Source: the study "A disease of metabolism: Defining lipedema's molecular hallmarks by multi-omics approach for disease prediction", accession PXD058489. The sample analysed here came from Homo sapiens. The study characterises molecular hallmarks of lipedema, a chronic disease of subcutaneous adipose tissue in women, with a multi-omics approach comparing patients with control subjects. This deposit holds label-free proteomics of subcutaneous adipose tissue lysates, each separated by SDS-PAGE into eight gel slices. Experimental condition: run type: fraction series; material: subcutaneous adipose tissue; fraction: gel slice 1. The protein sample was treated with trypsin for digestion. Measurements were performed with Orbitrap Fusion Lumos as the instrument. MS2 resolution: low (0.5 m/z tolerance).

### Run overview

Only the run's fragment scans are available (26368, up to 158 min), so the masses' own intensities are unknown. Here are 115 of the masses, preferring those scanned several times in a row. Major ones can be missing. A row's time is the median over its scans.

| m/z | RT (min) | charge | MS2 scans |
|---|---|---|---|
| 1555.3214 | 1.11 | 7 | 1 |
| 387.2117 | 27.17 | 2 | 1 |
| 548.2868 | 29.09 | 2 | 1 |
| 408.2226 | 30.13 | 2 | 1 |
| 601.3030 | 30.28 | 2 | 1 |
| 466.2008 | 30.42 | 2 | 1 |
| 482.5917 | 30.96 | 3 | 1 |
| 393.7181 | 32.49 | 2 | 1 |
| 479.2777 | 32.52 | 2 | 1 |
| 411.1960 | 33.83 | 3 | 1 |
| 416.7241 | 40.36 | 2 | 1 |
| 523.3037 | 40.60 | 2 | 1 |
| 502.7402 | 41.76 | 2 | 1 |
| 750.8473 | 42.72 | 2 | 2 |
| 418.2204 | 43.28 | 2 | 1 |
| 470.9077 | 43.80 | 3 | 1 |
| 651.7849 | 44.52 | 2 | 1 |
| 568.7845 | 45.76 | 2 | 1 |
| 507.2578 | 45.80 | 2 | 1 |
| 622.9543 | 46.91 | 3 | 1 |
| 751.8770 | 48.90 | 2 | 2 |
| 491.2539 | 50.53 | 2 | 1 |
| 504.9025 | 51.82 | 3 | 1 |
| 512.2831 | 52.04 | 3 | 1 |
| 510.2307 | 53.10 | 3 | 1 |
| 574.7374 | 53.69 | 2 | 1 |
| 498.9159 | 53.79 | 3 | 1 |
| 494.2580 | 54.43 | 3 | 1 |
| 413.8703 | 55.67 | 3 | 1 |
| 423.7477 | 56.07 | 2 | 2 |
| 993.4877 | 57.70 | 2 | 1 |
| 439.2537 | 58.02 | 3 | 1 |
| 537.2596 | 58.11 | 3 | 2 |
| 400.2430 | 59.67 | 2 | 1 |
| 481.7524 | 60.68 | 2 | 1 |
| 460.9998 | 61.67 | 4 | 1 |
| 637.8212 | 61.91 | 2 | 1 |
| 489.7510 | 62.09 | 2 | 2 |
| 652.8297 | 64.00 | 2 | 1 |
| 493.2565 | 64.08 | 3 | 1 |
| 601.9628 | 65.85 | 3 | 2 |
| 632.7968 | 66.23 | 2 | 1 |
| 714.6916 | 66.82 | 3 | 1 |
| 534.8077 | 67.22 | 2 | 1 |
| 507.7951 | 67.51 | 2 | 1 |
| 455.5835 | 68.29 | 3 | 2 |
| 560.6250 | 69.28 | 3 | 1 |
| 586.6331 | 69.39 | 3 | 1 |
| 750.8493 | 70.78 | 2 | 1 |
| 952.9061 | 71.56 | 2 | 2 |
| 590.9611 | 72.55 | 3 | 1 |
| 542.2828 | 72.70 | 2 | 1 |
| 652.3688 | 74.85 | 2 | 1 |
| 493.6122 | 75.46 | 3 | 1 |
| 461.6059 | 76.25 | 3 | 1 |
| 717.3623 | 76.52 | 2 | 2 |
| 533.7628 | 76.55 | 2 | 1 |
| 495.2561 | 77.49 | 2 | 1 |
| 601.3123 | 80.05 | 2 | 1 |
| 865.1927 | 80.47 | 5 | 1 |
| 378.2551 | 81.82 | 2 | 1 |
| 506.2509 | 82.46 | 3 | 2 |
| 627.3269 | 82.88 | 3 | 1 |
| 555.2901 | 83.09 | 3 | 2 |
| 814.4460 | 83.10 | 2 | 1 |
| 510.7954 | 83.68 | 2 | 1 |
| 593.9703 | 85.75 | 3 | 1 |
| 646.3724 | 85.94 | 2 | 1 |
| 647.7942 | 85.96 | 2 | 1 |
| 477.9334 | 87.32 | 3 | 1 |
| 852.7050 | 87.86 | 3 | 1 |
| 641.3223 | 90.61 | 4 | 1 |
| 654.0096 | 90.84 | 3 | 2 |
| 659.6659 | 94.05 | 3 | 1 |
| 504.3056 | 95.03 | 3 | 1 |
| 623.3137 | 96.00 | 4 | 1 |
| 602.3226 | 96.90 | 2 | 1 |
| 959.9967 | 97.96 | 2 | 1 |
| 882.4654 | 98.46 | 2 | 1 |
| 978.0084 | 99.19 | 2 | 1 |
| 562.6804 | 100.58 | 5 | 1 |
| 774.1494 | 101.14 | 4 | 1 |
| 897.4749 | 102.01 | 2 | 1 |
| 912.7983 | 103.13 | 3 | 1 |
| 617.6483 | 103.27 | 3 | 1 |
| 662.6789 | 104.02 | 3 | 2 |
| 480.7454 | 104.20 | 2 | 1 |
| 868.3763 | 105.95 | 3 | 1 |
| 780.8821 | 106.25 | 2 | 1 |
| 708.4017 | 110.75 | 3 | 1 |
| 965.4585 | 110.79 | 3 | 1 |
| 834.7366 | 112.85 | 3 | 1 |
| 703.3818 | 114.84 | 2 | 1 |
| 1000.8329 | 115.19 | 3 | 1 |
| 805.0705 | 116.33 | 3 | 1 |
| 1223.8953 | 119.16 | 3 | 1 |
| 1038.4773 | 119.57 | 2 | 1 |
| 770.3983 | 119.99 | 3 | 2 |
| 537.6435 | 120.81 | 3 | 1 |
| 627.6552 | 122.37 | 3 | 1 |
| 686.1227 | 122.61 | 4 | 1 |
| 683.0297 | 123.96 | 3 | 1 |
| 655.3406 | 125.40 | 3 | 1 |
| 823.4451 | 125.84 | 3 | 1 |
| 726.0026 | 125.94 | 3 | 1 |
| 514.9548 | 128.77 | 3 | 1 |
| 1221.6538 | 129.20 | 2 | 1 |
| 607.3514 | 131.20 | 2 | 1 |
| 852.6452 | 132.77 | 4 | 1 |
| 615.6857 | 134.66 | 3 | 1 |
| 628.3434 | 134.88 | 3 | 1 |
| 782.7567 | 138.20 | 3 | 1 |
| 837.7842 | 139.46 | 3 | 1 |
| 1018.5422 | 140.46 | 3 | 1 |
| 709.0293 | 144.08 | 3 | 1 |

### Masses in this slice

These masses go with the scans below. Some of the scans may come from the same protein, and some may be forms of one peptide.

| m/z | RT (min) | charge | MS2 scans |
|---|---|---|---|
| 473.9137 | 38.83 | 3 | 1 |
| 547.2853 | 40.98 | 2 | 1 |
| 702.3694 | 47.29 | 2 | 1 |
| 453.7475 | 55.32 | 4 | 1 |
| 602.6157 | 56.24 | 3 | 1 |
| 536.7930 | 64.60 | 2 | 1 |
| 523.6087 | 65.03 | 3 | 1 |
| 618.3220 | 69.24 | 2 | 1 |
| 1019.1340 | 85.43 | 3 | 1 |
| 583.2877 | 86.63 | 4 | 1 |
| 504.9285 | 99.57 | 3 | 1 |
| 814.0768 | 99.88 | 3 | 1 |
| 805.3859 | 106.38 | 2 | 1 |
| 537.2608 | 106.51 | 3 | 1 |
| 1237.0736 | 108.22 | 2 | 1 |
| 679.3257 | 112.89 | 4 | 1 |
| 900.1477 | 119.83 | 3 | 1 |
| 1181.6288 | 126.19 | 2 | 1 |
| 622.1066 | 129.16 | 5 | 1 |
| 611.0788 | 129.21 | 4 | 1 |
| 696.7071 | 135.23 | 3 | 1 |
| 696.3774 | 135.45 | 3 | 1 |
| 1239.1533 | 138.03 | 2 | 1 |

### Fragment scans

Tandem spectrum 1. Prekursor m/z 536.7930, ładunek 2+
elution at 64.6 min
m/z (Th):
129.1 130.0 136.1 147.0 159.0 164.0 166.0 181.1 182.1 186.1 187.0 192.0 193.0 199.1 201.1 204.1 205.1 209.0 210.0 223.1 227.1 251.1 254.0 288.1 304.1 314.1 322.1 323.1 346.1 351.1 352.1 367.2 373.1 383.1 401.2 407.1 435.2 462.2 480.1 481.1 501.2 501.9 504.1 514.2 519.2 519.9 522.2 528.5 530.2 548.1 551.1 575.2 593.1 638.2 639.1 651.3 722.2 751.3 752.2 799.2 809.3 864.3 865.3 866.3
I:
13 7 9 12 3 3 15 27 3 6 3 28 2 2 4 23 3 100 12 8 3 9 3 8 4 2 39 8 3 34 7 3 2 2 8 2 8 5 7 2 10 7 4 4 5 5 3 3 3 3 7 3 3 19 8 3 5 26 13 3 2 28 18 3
Rank 1: AHLLSAEFGK
Probability: 99%
Runners-up: nothing close
Protein: Spectrin beta chain, erythrocytic (SPTB, P11277)
Assigned peaks: 209.0 b2, 322.1 b3, 351.1 y3, 864.3 y8, 192.0 b2-NH3, 181.1 a2, 751.3 y7, 204.1 y2, 638.2 y6, 865.3 y8 isotope, 752.2 y7 isotope, 129.1 y1-H2O, 147.0 y1, 501.2 y9^2+, 639.1 y6 isotope, 435.2 b4, 480.1 y4, 352.1 y3 isotope, 551.1 y5, 186.1 y2-H2O, 722.2 b7, 462.2 y4-H2O, 504.1 b5-H2O, 304.1 b3-H2O, 575.2 b6-H2O, 522.2 b5, 481.1 y4 isotope, 407.1 a4

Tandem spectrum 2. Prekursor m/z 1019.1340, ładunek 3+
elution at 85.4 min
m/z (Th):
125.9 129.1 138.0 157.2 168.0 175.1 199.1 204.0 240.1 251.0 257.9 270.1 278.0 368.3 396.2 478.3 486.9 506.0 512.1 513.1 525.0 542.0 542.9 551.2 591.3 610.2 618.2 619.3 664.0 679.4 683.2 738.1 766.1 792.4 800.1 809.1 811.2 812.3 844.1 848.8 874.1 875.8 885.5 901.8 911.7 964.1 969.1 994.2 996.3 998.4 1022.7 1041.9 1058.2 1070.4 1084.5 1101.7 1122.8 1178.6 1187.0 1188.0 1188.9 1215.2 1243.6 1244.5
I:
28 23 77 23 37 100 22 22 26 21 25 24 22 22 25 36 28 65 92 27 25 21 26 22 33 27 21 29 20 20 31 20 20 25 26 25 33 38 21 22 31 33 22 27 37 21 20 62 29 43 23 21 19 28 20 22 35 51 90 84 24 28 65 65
Rank 1: GVM[Oxidation]EHLEQQAQGFPEEFRDSPDVTHR
Probability: 99%
Runners-up: nothing close
Protein: Spectrin beta chain, erythrocytic (SPTB, P11277)
Assigned peaks: 175.1 y1, 512.1 y4, 1187.0 y20^2+, 1243.6 y21^2+, 994.2 y17^2+ or y25-H2O^3+, 812.3 b7, 1122.8 y19^2+ or b19^2+, 811.2 y7, 683.2 b6, 1215.2 b21^2+, 610.2 y5-NH3, 513.1 y4 isotope, 396.2 y3-NH3, 129.1 a2

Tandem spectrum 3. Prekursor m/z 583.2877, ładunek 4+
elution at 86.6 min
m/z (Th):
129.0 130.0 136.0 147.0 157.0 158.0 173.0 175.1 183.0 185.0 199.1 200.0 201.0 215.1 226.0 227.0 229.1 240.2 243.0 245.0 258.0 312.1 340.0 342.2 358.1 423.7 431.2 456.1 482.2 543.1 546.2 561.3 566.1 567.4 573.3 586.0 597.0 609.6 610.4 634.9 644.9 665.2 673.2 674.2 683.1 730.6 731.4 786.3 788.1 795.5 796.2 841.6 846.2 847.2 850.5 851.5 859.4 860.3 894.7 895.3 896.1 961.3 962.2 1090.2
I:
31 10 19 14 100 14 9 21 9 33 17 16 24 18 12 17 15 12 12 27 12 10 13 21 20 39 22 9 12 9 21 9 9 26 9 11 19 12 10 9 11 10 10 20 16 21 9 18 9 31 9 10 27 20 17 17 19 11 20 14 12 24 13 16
Rank 1: ALEDLAQELEKEN[Deamidated]YHDQKR
Probability: 98%
Runners-up: nothing close
Protein: Spectrin beta chain, erythrocytic (SPTB, P11277)
Assigned peaks: 157.0 a2 or y1-H2O, 423.7 y6^2+, 185.0 b2, 795.5 y12^2+, 846.2 y6, 961.3 y7, 431.2 y3, 342.2 y5^2+, 175.1 y1, 546.2 y4, 674.2 y10^2+, 136.0 imm. Y, 859.4 y13^2+, 683.1 y5, 1090.2 y8, 895.3 y14^2+, 962.2 y7 isotope, 609.6 y9^2+, 665.2 y5-H2O or y10-H2O^2+

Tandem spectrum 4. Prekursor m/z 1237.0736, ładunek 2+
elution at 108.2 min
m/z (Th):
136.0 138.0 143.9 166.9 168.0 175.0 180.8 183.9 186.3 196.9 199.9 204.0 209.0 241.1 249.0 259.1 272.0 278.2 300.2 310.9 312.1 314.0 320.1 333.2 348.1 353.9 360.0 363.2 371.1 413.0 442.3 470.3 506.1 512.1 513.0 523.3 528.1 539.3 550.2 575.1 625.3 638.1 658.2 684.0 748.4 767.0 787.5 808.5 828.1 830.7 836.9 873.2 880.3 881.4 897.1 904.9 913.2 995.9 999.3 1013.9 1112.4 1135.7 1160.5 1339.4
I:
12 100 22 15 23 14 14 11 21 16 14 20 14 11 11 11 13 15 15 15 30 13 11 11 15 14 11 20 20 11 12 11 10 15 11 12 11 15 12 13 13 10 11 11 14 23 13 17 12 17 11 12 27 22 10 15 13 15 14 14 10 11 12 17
Rank 1: WLAEM[Oxidation]EM[Oxidation]PDTLEDLEVVQHR
Probability: 99%
Runners-up: nothing close
Protein: Spectrin beta chain, erythrocytic (SPTB, P11277)
Assigned peaks: 312.1 y2, 880.3 y7, 371.1 b3, 300.2 b2, 539.3 y4, 175.0 y1, 272.0 a2

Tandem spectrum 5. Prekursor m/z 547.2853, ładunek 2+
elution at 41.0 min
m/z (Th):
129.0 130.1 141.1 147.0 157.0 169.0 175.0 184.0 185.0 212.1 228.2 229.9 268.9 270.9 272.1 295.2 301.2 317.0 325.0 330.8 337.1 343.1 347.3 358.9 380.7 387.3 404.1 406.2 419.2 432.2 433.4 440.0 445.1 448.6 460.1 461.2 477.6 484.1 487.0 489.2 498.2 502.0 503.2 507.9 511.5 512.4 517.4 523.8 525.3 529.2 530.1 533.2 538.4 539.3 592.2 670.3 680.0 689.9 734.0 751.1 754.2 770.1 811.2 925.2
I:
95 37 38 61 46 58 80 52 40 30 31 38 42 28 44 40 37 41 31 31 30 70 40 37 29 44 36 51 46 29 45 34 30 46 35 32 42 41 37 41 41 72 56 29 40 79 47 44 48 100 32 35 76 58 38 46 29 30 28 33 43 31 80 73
Rank 1: APNGPEANPVK
Probability: 80%
Runners-up: nothing close
Protein: Piezo-type mechanosensitive ion channel component 1 (PIEZO1, Q92508), if the peptide is right
Assigned peaks: 129.0 y1-H2O, 811.2 y8, 538.4 parent-H2O^2+, 343.1 y3, 147.0 y1, 169.0 b2, 406.2 y8^2+, 754.2 y7, 141.1 a2

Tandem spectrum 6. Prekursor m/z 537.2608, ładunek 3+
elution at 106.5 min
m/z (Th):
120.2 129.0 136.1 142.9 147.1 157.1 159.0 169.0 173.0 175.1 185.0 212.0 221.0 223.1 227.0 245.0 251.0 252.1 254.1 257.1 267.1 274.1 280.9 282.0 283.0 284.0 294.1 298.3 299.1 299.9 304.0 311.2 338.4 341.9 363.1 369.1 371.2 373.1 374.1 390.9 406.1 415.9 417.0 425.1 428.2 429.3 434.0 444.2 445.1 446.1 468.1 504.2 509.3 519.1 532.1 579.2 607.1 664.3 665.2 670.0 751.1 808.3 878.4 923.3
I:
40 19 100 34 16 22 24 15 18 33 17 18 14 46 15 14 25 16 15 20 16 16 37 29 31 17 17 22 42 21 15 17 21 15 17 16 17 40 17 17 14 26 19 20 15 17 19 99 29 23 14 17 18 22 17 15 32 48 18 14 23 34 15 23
Rank 1: AASYFFDGSGYAVVR
Probability: 99%
Runners-up: nothing close
Protein: Laminin subunit alpha-4 (LAMA4, Q16363)
Assigned peaks: 136.1 imm. Y, 444.2 y4, 664.3 y6, 223.1 y4^2+, 373.1 y3, 142.9 b2, 808.3 y8, 175.1 y1, 607.1 y5, 445.1 y4 isotope, 923.3 y9, 665.2 y6 isotope, 212.0 b3-H2O, 274.1 y2, 304.0 y5^2+

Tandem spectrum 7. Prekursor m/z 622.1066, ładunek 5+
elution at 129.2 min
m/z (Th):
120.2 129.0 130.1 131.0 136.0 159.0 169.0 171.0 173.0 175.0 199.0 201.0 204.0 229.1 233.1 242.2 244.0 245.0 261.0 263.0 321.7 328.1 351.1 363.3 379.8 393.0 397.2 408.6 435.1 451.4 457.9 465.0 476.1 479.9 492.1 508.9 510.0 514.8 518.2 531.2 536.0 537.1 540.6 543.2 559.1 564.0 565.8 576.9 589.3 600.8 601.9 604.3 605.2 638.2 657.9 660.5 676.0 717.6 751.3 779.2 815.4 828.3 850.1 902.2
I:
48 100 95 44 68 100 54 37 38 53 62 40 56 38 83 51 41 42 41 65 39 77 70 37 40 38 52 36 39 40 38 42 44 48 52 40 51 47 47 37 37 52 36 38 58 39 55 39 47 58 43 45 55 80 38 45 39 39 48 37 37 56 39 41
Against scan 1, this peptide measures about 2033.93 Da heavier. Recurring here: scan 1's y2, y3, y6 and y7.
Rank 1: LFQDM[Oxidation]LHSIDWM[Oxidation]DEIKAHLLSAEFGK
Probability: 90%
Runners-up: nothing close
Protein: Spectrin beta chain, erythrocytic (SPTB, P11277)
Assigned peaks: 159.0 imm. W, 233.1 a2, 638.2 y6, 351.1 y3, 204.0 y2, 120.2 imm. F, 751.3 y7, 261.0 b2, 779.2 y14^2+

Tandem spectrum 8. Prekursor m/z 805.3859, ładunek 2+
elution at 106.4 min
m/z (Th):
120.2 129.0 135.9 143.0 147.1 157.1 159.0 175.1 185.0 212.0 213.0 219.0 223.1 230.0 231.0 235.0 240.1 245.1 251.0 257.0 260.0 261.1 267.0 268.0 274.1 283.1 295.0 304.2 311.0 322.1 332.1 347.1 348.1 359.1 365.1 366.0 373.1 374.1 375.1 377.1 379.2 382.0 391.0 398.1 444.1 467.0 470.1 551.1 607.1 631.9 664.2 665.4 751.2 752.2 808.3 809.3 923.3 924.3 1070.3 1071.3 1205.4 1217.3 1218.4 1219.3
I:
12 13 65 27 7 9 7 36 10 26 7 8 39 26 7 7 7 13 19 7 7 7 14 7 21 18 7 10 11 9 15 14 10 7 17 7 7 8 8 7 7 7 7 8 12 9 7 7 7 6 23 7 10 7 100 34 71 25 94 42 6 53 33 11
The same neutral mass as scan 6, in a different charge state and at about the same time. The peaks in common include scan 6's y1, y2, y3, y4, y5, y6, y8 and y9.
Rank 1: AASYFFDGSGYAVVR
Probability: 99%
Runners-up: nothing close
Protein: Laminin subunit alpha-4 (LAMA4, Q16363)
Assigned peaks: 808.3 y8, 1070.3 y10, 923.3 y9, 135.9 imm. Y, 1217.3 y11, 1071.3 y10 isotope, 175.1 y1, 809.3 y8 isotope, 1218.4 y11 isotope, 143.0 b2, 212.0 b3-H2O, 230.0 b3, 924.3 y9 isotope, 664.2 y6, 274.1 y2, 365.1 a4, 444.1 y4, 120.2 imm. F, 751.2 y7, 157.1 y1-H2O, 375.1 b4-H2O, 257.0 y2-NH3, 373.1 y3, 607.1 y5

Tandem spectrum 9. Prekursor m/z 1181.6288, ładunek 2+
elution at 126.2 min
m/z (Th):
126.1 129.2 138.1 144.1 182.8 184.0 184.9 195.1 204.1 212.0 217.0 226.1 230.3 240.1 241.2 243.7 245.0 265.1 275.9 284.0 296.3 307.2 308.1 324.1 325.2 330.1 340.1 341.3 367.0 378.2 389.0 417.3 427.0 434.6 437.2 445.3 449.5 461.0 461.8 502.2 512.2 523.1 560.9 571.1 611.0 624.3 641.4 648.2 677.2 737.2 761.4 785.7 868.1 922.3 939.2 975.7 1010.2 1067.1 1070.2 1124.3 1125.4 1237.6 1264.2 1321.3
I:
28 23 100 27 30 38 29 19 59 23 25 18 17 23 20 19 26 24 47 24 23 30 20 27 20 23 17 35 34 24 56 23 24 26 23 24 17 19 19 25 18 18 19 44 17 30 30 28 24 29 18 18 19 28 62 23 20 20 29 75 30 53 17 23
Rank 1: M[Oxidation]KIPFTDIYIGGAPPEILQSR
Probability: 90%
Runners-up: nothing close
Protein: Laminin subunit alpha-4 (LAMA4, Q16363)
Assigned peaks: 1124.3 y11, 939.2 y8, 389.0 b3, 1237.6 y12, 275.9 b2, 922.3 y8-NH3, 245.0 y2-NH3, 1067.1 y10, 1010.2 y9

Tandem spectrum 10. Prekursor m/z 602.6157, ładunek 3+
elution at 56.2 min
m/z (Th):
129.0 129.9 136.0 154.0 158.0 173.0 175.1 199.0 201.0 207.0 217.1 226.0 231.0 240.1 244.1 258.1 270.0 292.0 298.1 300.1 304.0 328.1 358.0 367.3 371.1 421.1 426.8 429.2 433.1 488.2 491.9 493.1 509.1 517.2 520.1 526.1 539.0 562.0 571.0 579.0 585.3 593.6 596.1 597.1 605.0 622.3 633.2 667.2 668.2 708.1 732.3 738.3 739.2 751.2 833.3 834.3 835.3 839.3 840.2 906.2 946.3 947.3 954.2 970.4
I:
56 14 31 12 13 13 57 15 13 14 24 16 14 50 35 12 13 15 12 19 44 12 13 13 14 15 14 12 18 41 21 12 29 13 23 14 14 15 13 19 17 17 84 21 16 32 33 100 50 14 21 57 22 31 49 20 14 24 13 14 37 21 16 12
Rank 1: [Carbamyl]-KHEAIETDTAAYEER
Probability: 35%
Runners-up: K[Carbamyl]HEAIETDTAAYEER (25%)
Protein: Spectrin beta chain, erythrocytic (SPTB, P11277), if the peptide is right
Assigned peaks, taking the likeliest candidate: 667.2 y5, 596.1 y4, 175.1 y1, 738.3 y6, 668.2 y5 isotope, 304.0 y2, 622.3 b5, 136.0 imm. Y, 751.2 b6, 509.1 b4, 839.3 y7, 217.1 y3^2+, 739.2 y6 isotope, 597.1 y4 isotope, 433.1 y3, 954.2 y8, 292.0 b2-NH3, 426.8 b7^2+, 158.0 y1-NH3, 840.2 y7 isotope

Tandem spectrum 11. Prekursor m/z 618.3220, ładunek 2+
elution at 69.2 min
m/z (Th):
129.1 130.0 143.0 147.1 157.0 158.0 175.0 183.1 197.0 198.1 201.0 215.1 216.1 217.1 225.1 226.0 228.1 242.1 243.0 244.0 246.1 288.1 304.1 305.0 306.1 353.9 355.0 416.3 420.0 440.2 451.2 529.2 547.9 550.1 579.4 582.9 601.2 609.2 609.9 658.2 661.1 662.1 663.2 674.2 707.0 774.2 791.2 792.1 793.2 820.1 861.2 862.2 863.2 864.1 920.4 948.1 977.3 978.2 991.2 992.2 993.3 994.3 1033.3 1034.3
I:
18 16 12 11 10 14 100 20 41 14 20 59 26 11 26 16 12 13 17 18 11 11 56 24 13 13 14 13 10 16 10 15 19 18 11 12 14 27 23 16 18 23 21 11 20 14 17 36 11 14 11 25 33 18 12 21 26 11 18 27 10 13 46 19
Rank 1: EKFEEERLR
Probability: 15%
Runners-up: QSISFSGLPSGR (15%)
Assigned peaks, taking the likeliest candidate: 175.0 y1, 792.1 b6, 609.2 parent-H2O^2+, 948.1 b7, 774.2 b6-H2O, 158.0 y1-NH3, 416.3 y6^2+, 793.2 b6 isotope, 288.1 y2, 157.0 y1-H2O

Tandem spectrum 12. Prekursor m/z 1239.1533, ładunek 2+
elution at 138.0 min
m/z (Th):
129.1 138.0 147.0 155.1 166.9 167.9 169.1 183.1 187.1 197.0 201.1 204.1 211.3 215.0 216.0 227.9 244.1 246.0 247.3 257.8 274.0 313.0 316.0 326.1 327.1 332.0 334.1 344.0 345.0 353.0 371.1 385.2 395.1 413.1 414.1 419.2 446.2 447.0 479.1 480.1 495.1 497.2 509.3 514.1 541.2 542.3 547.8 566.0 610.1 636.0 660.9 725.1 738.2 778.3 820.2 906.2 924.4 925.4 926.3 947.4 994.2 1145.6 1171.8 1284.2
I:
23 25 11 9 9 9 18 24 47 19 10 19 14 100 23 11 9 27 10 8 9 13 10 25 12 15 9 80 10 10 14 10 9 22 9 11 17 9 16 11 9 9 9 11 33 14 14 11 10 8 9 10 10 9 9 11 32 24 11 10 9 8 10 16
Rank 1: DVEIPLDSKPVSSWPAYFSIVK
Probability: 90%
Runners-up: nothing close
Protein: Laminin subunit alpha-4 (LAMA4, Q16363)
Assigned peaks: 215.0 b2, 344.0 b3, 187.1 a2, 924.4 y8, 246.0 y2, 925.4 y8 isotope, 197.0 b2-H2O, 446.2 y4, 227.9 y2-H2O, 147.0 y1, 316.0 a3

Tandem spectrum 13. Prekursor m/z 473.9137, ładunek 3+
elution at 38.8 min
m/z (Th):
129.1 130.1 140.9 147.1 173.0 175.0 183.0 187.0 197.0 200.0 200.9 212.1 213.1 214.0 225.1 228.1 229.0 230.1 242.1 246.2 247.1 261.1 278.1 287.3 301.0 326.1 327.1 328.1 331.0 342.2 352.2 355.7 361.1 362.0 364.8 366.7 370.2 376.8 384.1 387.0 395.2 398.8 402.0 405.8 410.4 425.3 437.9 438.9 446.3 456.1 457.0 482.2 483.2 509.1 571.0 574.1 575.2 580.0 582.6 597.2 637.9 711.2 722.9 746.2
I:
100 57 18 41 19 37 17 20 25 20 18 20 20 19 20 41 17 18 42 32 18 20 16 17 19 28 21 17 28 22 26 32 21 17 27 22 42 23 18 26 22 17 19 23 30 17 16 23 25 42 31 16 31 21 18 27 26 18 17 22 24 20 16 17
Rank 1: KIQINNAENTM[Oxidation]K
Probability: 99%
Runners-up: nothing close
Protein: Laminin subunit alpha-4 (LAMA4, Q16363)
Assigned peaks: 129.1 y1-H2O, 370.2 b3, 242.1 b2, 456.1 b8^2+, 147.1 y1, 355.7 y6^2+, 483.2 b4, 352.2 b3-H2O, 395.2 y3, 597.2 b5, 342.2 a3, 509.1 y4, 225.1 b2-NH3

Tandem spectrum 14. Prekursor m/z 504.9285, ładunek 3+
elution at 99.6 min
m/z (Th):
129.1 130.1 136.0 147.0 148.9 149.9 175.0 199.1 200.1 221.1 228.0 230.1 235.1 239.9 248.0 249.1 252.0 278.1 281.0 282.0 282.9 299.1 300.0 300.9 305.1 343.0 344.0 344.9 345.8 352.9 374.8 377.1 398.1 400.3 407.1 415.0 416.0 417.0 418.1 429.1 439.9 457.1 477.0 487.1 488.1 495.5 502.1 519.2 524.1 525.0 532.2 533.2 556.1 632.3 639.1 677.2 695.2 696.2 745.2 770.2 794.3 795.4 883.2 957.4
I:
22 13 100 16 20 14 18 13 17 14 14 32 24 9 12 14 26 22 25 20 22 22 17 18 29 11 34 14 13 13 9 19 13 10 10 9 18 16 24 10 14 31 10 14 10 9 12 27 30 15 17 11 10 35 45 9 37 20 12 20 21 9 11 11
Rank 1: NDNLVYVYNLGTK
Probability: 99%
Runners-up: nothing close
Protein: Laminin subunit alpha-4 (LAMA4, Q16363)
Assigned peaks: 136.0 imm. Y, 695.2 y6, 344.0 b3, 230.1 b2, 457.1 b4, 305.1 y3, 418.1 y4, 794.3 y7, 696.2 y6 isotope, 532.2 y5, 147.0 y1, 398.1 y7^2+, 248.0 y2, 957.4 y8, 429.1 a4, 556.1 b5, 795.4 y7 isotope

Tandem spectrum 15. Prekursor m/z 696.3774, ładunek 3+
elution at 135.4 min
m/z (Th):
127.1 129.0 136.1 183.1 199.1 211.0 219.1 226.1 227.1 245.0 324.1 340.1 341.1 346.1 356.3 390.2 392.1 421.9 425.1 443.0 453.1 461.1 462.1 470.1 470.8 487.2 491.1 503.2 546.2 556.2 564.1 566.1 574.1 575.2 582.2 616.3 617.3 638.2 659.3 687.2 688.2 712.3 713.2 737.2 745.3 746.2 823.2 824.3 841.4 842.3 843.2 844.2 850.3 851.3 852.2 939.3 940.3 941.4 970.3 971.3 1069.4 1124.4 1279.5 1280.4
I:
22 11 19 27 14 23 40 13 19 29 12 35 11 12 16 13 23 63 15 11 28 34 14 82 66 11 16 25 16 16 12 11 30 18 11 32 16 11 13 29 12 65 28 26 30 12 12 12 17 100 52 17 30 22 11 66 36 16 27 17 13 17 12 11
Rank 1: IPFTDIYIGGAPPEILQSR
Probability: 99%
Runners-up: nothing close
Protein: Laminin subunit alpha-4 (LAMA4, Q16363)
Assigned peaks: 842.3 y7, 470.1 y8^2+, 939.3 y8, 421.9 y7^2+, 843.2 y7 isotope, 940.3 y8 isotope, 340.1 b3-H2O, 616.3 y5, 574.1 b5, 850.3 b7, 745.3 y6, 245.0 y2-NH3, 687.2 b6, 183.1 a2, 503.2 y4, 211.0 b2, 136.1 imm. Y, 1124.4 y11, 617.3 y5 isotope, 546.2 a5, 556.2 b5-H2O, 390.2 y3, 659.3 a6, 824.3 y7-H2O, 746.2 y6 isotope, 688.2 b6 isotope

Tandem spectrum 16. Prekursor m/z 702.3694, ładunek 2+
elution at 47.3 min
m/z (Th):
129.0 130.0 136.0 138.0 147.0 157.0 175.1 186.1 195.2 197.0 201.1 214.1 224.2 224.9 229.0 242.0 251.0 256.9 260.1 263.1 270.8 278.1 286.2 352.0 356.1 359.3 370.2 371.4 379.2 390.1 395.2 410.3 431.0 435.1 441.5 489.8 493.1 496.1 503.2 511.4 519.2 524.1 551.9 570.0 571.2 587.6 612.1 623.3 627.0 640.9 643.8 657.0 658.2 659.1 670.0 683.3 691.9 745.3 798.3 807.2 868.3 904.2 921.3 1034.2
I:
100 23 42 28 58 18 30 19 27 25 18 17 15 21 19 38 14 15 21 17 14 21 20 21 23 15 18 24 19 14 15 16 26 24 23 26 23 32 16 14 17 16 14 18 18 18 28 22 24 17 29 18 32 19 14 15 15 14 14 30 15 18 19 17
Relative to scan 13, this peptide measures about 16.00 Da lighter. Recurring here: that scan's b2, b3 and y1. Moved by the same mass: scan 13's y3 to 379.2, y4 to 493.1.
Rank 1: KIQINNAENTMK
Probability: 99%
Runners-up: nothing close
Protein: Laminin subunit alpha-4 (LAMA4, Q16363)
Assigned peaks: 129.0 y1-H2O, 147.0 y1, 242.0 b2, 807.2 y7, 493.1 y4, 278.1 y2, 260.1 y2-H2O, 379.2 y3, 921.3 y8, 370.2 b3, 904.2 y8-NH3, 1034.2 y9, 214.1 a2, 224.2 b2-H2O

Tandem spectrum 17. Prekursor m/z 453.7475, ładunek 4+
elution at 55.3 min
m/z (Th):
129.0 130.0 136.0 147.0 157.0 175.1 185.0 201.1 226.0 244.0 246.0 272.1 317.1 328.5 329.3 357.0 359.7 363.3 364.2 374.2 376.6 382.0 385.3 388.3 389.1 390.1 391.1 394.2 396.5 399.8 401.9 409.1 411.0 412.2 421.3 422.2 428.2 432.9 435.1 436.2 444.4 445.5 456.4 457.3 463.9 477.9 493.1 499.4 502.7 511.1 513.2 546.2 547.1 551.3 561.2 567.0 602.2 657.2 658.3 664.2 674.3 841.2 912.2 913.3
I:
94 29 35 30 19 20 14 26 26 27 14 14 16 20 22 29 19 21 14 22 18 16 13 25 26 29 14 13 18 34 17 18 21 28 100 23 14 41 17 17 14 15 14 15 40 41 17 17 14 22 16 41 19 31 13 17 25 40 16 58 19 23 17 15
Rank 1: HKLM[Oxidation]EADIAIQGDKVK
Probability: 99%
Runners-up: nothing close
Protein: Spectrin beta chain, erythrocytic (SPTB, P11277)
Assigned peaks: 421.3 b7^2+, 129.0 y1-H2O, 546.2 y5, 477.9 b8^2+, 657.2 y6-NH3, 147.0 y1, 841.2 b7, 374.2 y3, 674.3 y6, 547.1 y5 isotope, 658.3 y6-NH3 isotope, 513.2 b9^2+, 246.0 y2

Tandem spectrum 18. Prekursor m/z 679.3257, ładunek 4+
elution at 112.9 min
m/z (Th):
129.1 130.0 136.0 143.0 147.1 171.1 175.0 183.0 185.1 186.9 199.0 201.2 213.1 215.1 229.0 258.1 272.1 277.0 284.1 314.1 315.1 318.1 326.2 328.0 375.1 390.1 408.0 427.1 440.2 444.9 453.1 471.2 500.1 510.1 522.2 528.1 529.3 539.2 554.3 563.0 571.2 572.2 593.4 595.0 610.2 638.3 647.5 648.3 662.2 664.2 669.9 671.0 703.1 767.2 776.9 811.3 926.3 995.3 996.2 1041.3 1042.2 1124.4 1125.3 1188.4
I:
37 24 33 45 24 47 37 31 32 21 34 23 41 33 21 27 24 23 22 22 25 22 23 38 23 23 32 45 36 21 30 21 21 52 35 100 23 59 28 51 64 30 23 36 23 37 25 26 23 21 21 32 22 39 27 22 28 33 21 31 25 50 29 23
Rank 1: EKWLAEM[Oxidation]EMPDTLEDLEVVQHR
Probability: 55%
Runners-up: EKWLAEMEM[Oxidation]PDTLEDLEVVQHR (45%)
Protein: Spectrin beta chain, erythrocytic (SPTB, P11277)
Assigned peaks, taking the likeliest candidate: 539.2 y4, 1124.4 y9, 427.1 b3-NH3, 767.2 y6, 638.3 y5, 175.0 y1, 440.2 y3, 995.3 y8, 453.1 b7^2+, 1125.3 y9 isotope, 258.1 b2, 315.1 b5^2+, 610.2 b5-H2O, 996.2 y8 isotope, 669.9 y11^2+

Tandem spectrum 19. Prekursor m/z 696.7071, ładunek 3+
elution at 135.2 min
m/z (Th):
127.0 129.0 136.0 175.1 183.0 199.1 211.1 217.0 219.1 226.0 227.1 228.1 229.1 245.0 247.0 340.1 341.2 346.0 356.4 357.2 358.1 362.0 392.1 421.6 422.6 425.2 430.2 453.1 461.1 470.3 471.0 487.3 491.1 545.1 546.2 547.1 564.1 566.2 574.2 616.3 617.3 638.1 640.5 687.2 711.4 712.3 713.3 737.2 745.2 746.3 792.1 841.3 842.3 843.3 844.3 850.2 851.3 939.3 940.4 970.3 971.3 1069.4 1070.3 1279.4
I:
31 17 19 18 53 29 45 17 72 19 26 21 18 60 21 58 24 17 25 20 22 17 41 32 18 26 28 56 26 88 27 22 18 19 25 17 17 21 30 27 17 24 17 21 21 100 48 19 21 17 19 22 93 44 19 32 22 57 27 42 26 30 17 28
Rank 1: IPFTDIYIGGAPPEILQSR as its M+1 isotope
Probability: 40%
Runners-up: IPFTDIYIGGAPPEILQ[Deamidated]SR (25%)
Protein: Laminin subunit alpha-4 (LAMA4, Q16363), if the peptide is right
Assigned peaks, taking the likeliest candidate: 842.3 y7, 470.3 y8^2+, 340.1 b3-H2O, 939.3 y8, 183.0 a2, 211.1 b2, 843.3 y7 isotope, 850.2 b7, 421.6 y7^2+, 574.2 b5, 616.3 y5, 940.4 y8 isotope, 546.2 a5, 358.1 b3, 851.3 b7 isotope, 687.2 b6, 745.2 y6, 136.0 imm. Y, 175.1 y1

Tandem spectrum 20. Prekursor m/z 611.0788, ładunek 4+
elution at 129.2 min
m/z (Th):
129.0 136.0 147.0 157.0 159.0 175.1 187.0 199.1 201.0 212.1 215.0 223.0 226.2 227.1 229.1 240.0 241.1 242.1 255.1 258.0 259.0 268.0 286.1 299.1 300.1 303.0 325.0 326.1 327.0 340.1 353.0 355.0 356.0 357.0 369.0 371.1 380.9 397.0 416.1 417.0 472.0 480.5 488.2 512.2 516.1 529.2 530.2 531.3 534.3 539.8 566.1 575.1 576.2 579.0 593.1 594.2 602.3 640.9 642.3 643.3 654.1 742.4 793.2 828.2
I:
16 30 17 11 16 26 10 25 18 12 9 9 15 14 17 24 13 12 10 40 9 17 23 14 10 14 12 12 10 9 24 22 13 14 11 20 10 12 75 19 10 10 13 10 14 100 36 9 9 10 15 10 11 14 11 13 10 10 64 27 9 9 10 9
Rank 1: EQIYSSLDYGKDLTSVLILQR
Probability: 99%
Runners-up: nothing close
Protein: Spectrin beta chain, erythrocytic (SPTB, P11277)
Assigned peaks: 529.2 y4, 416.1 y3, 642.3 y5, 258.0 b2, 530.2 y4 isotope, 136.0 imm. Y, 175.1 y1, 240.0 b2-H2O, 286.1 y2-NH3, 371.1 b3, 417.0 y3 isotope, 303.0 y2, 157.0 y1-H2O

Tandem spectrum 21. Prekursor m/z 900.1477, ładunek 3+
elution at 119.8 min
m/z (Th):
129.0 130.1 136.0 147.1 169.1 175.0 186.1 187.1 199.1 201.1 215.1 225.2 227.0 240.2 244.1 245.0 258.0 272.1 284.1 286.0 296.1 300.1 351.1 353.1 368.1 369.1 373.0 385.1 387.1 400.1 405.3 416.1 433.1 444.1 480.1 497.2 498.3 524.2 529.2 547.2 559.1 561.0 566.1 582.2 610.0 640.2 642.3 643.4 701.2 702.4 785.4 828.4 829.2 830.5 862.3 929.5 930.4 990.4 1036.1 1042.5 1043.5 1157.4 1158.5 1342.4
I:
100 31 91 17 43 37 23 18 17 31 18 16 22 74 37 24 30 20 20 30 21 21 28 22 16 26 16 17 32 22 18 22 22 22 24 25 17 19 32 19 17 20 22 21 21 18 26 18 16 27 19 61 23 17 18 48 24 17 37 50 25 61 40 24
Against scan 20, this peptide measures about 257.14 Da heavier. The peaks in common include scan 20's y1, y3, y4 and y5.
Rank 1: EKEQIYSSLDYGKDLTSVLILQR
Probability: 99%
Runners-up: nothing close
Protein: Spectrin beta chain, erythrocytic (SPTB, P11277)
Assigned peaks: 136.0 imm. Y, 1157.4 y10, 828.4 y7, 1042.5 y9, 929.5 y8, 1158.5 y10 isotope, 1036.1 y18^2+, 175.0 y1, 529.2 y4, 387.1 b3, 286.0 y2-NH3, 258.0 b2, 642.3 y5, 369.1 b3-H2O, 1043.5 y9 isotope, 930.4 y8 isotope, 416.1 y3

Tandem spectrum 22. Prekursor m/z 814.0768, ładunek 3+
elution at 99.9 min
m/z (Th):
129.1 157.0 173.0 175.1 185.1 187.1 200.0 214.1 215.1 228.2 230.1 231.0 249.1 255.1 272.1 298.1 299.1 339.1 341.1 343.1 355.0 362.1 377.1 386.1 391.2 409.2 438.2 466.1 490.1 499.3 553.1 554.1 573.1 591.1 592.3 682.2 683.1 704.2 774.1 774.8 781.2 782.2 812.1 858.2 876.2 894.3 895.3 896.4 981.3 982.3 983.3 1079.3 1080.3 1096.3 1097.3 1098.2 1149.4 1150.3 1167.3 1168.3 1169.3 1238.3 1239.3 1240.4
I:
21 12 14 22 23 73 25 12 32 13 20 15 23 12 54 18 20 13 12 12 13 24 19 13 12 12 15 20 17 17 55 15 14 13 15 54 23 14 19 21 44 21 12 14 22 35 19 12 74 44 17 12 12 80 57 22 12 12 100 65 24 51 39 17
Rank 1: TLM[Oxidation]TQIDGVNLAAN[Deamidated]SLVESGHPR
Probability: 90%
Runners-up: nothing close
Protein: Spectrin beta chain, erythrocytic (SPTB, P11277)
Assigned peaks: 1167.3 y11, 1096.3 y10, 981.3 y9, 187.1 a2, 1168.3 y11 isotope, 1097.3 y10 isotope, 553.1 y5, 272.1 y2, 682.2 y6, 1238.3 y12, 781.2 y7, 982.3 y9 isotope, 1239.3 y12 isotope, 894.3 y8, 215.1 b2, 362.1 b3, 683.1 y6 isotope, 876.2 b8, 175.1 y1, 782.2 y7 isotope, 466.1 y4, 895.3 y8 isotope, 554.1 y5 isotope, 573.1 b5-H2O, 858.2 b8-H2O, 704.2 b6, 591.1 b5, 157.0 y1-H2O, 409.2 y3, 1079.3 y10-NH3, 391.2 y7^2+

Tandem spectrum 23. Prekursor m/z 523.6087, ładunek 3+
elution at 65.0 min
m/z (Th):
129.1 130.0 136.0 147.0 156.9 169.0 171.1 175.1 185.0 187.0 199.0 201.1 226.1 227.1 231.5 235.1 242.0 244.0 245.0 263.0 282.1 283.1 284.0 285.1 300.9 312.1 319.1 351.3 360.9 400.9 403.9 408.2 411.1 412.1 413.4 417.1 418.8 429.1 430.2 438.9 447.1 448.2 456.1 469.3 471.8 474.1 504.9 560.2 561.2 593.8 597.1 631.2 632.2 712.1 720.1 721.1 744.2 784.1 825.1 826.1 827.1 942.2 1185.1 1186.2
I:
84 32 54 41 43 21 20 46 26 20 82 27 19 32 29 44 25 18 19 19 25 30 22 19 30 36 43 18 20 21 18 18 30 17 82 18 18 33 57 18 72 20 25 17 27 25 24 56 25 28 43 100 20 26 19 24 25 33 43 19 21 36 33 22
Rank 1: HKLMEADIAIQGDK
Probability: 99%
Runners-up: nothing close
Protein: Spectrin beta chain, erythrocytic (SPTB, P11277)
Assigned peaks: 631.2 y6, 129.1 y1-H2O, 413.4 b7^2+, 447.1 y4, 430.2 y8^2+, 560.2 y5, 319.1 y3, 147.0 y1, 712.1 b13^2+, 561.2 y5 isotope, 744.2 y7, 632.2 y6 isotope, 448.2 y4 isotope, 245.0 y2-NH3, 244.0 y2-H2O

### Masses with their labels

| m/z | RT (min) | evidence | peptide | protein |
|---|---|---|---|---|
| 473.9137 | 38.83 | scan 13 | KIQINNAENTM[Oxidation]K | LAMA4 |
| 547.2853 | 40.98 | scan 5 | APNGPEANPVK (uncertain) | PIEZO1, if the peptide is right |
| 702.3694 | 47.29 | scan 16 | KIQINNAENTMK | LAMA4 |
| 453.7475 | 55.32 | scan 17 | HKLM[Oxidation]EADIAIQGDKVK | SPTB |
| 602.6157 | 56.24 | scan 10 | [Carbamyl]-KHEAIETDTAAYEER (only a guess) | SPTB, if the peptide is right |
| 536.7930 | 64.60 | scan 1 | AHLLSAEFGK | SPTB |
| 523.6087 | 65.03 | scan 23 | HKLMEADIAIQGDK | SPTB |
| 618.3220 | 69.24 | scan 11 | EKFEEERLR (only a guess) | - |
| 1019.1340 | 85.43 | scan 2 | GVM[Oxidation]EHLEQQAQGFPEEFRDSPDVTHR | SPTB |
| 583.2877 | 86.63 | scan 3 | ALEDLAQELEKEN[Deamidated]YHDQKR | SPTB |
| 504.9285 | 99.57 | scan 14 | NDNLVYVYNLGTK | LAMA4 |
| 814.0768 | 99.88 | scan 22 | TLM[Oxidation]TQIDGVNLAAN[Deamidated]SLVESGHPR | SPTB |
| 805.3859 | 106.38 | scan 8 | AASYFFDGSGYAVVR | LAMA4 |
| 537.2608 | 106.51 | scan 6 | AASYFFDGSGYAVVR | LAMA4 |
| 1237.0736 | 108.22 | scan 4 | WLAEM[Oxidation]EM[Oxidation]PDTLEDLEVVQHR | SPTB |
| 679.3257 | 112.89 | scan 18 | EKWLAEM[Oxidation]EMPDTLEDLEVVQHR (site uncertain) | SPTB |
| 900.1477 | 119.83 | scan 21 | EKEQIYSSLDYGKDLTSVLILQR | SPTB |
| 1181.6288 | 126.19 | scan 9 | M[Oxidation]KIPFTDIYIGGAPPEILQSR | LAMA4 |
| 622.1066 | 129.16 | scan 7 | LFQDM[Oxidation]LHSIDWM[Oxidation]DEIKAHLLSAEFGK | SPTB |
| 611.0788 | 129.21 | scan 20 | EQIYSSLDYGKDLTSVLILQR | SPTB |
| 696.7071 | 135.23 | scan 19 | IPFTDIYIGGAPPEILQSR as its M+1 isotope (only a guess) | LAMA4, if the peptide is right |
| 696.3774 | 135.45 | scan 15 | IPFTDIYIGGAPPEILQSR | LAMA4 |
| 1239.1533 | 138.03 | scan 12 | DVEIPLDSKPVSSWPAYFSIVK | LAMA4 |

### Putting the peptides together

- Scans 1, 2, 3, 4, 7, 17, 18, 20, 21, 22 and 23: 11 peptides of Spectrin beta chain, erythrocytic (SPTB, P11277). These scans cover residues 480-498, 533-558, 570-585, 655-677, 797-822, 868-889 and 899-921 of its 2137 residues. Scan 10 may belong here too.
- Scans 6, 8, 9, 12, 13, 14, 15 and 16: 6 peptides of Laminin subunit alpha-4 (LAMA4, Q16363). These scans cover residues 336-347, 901-935, 1047-1061 and 1166-1186 of its 1823 residues. Scan 19 may belong here too.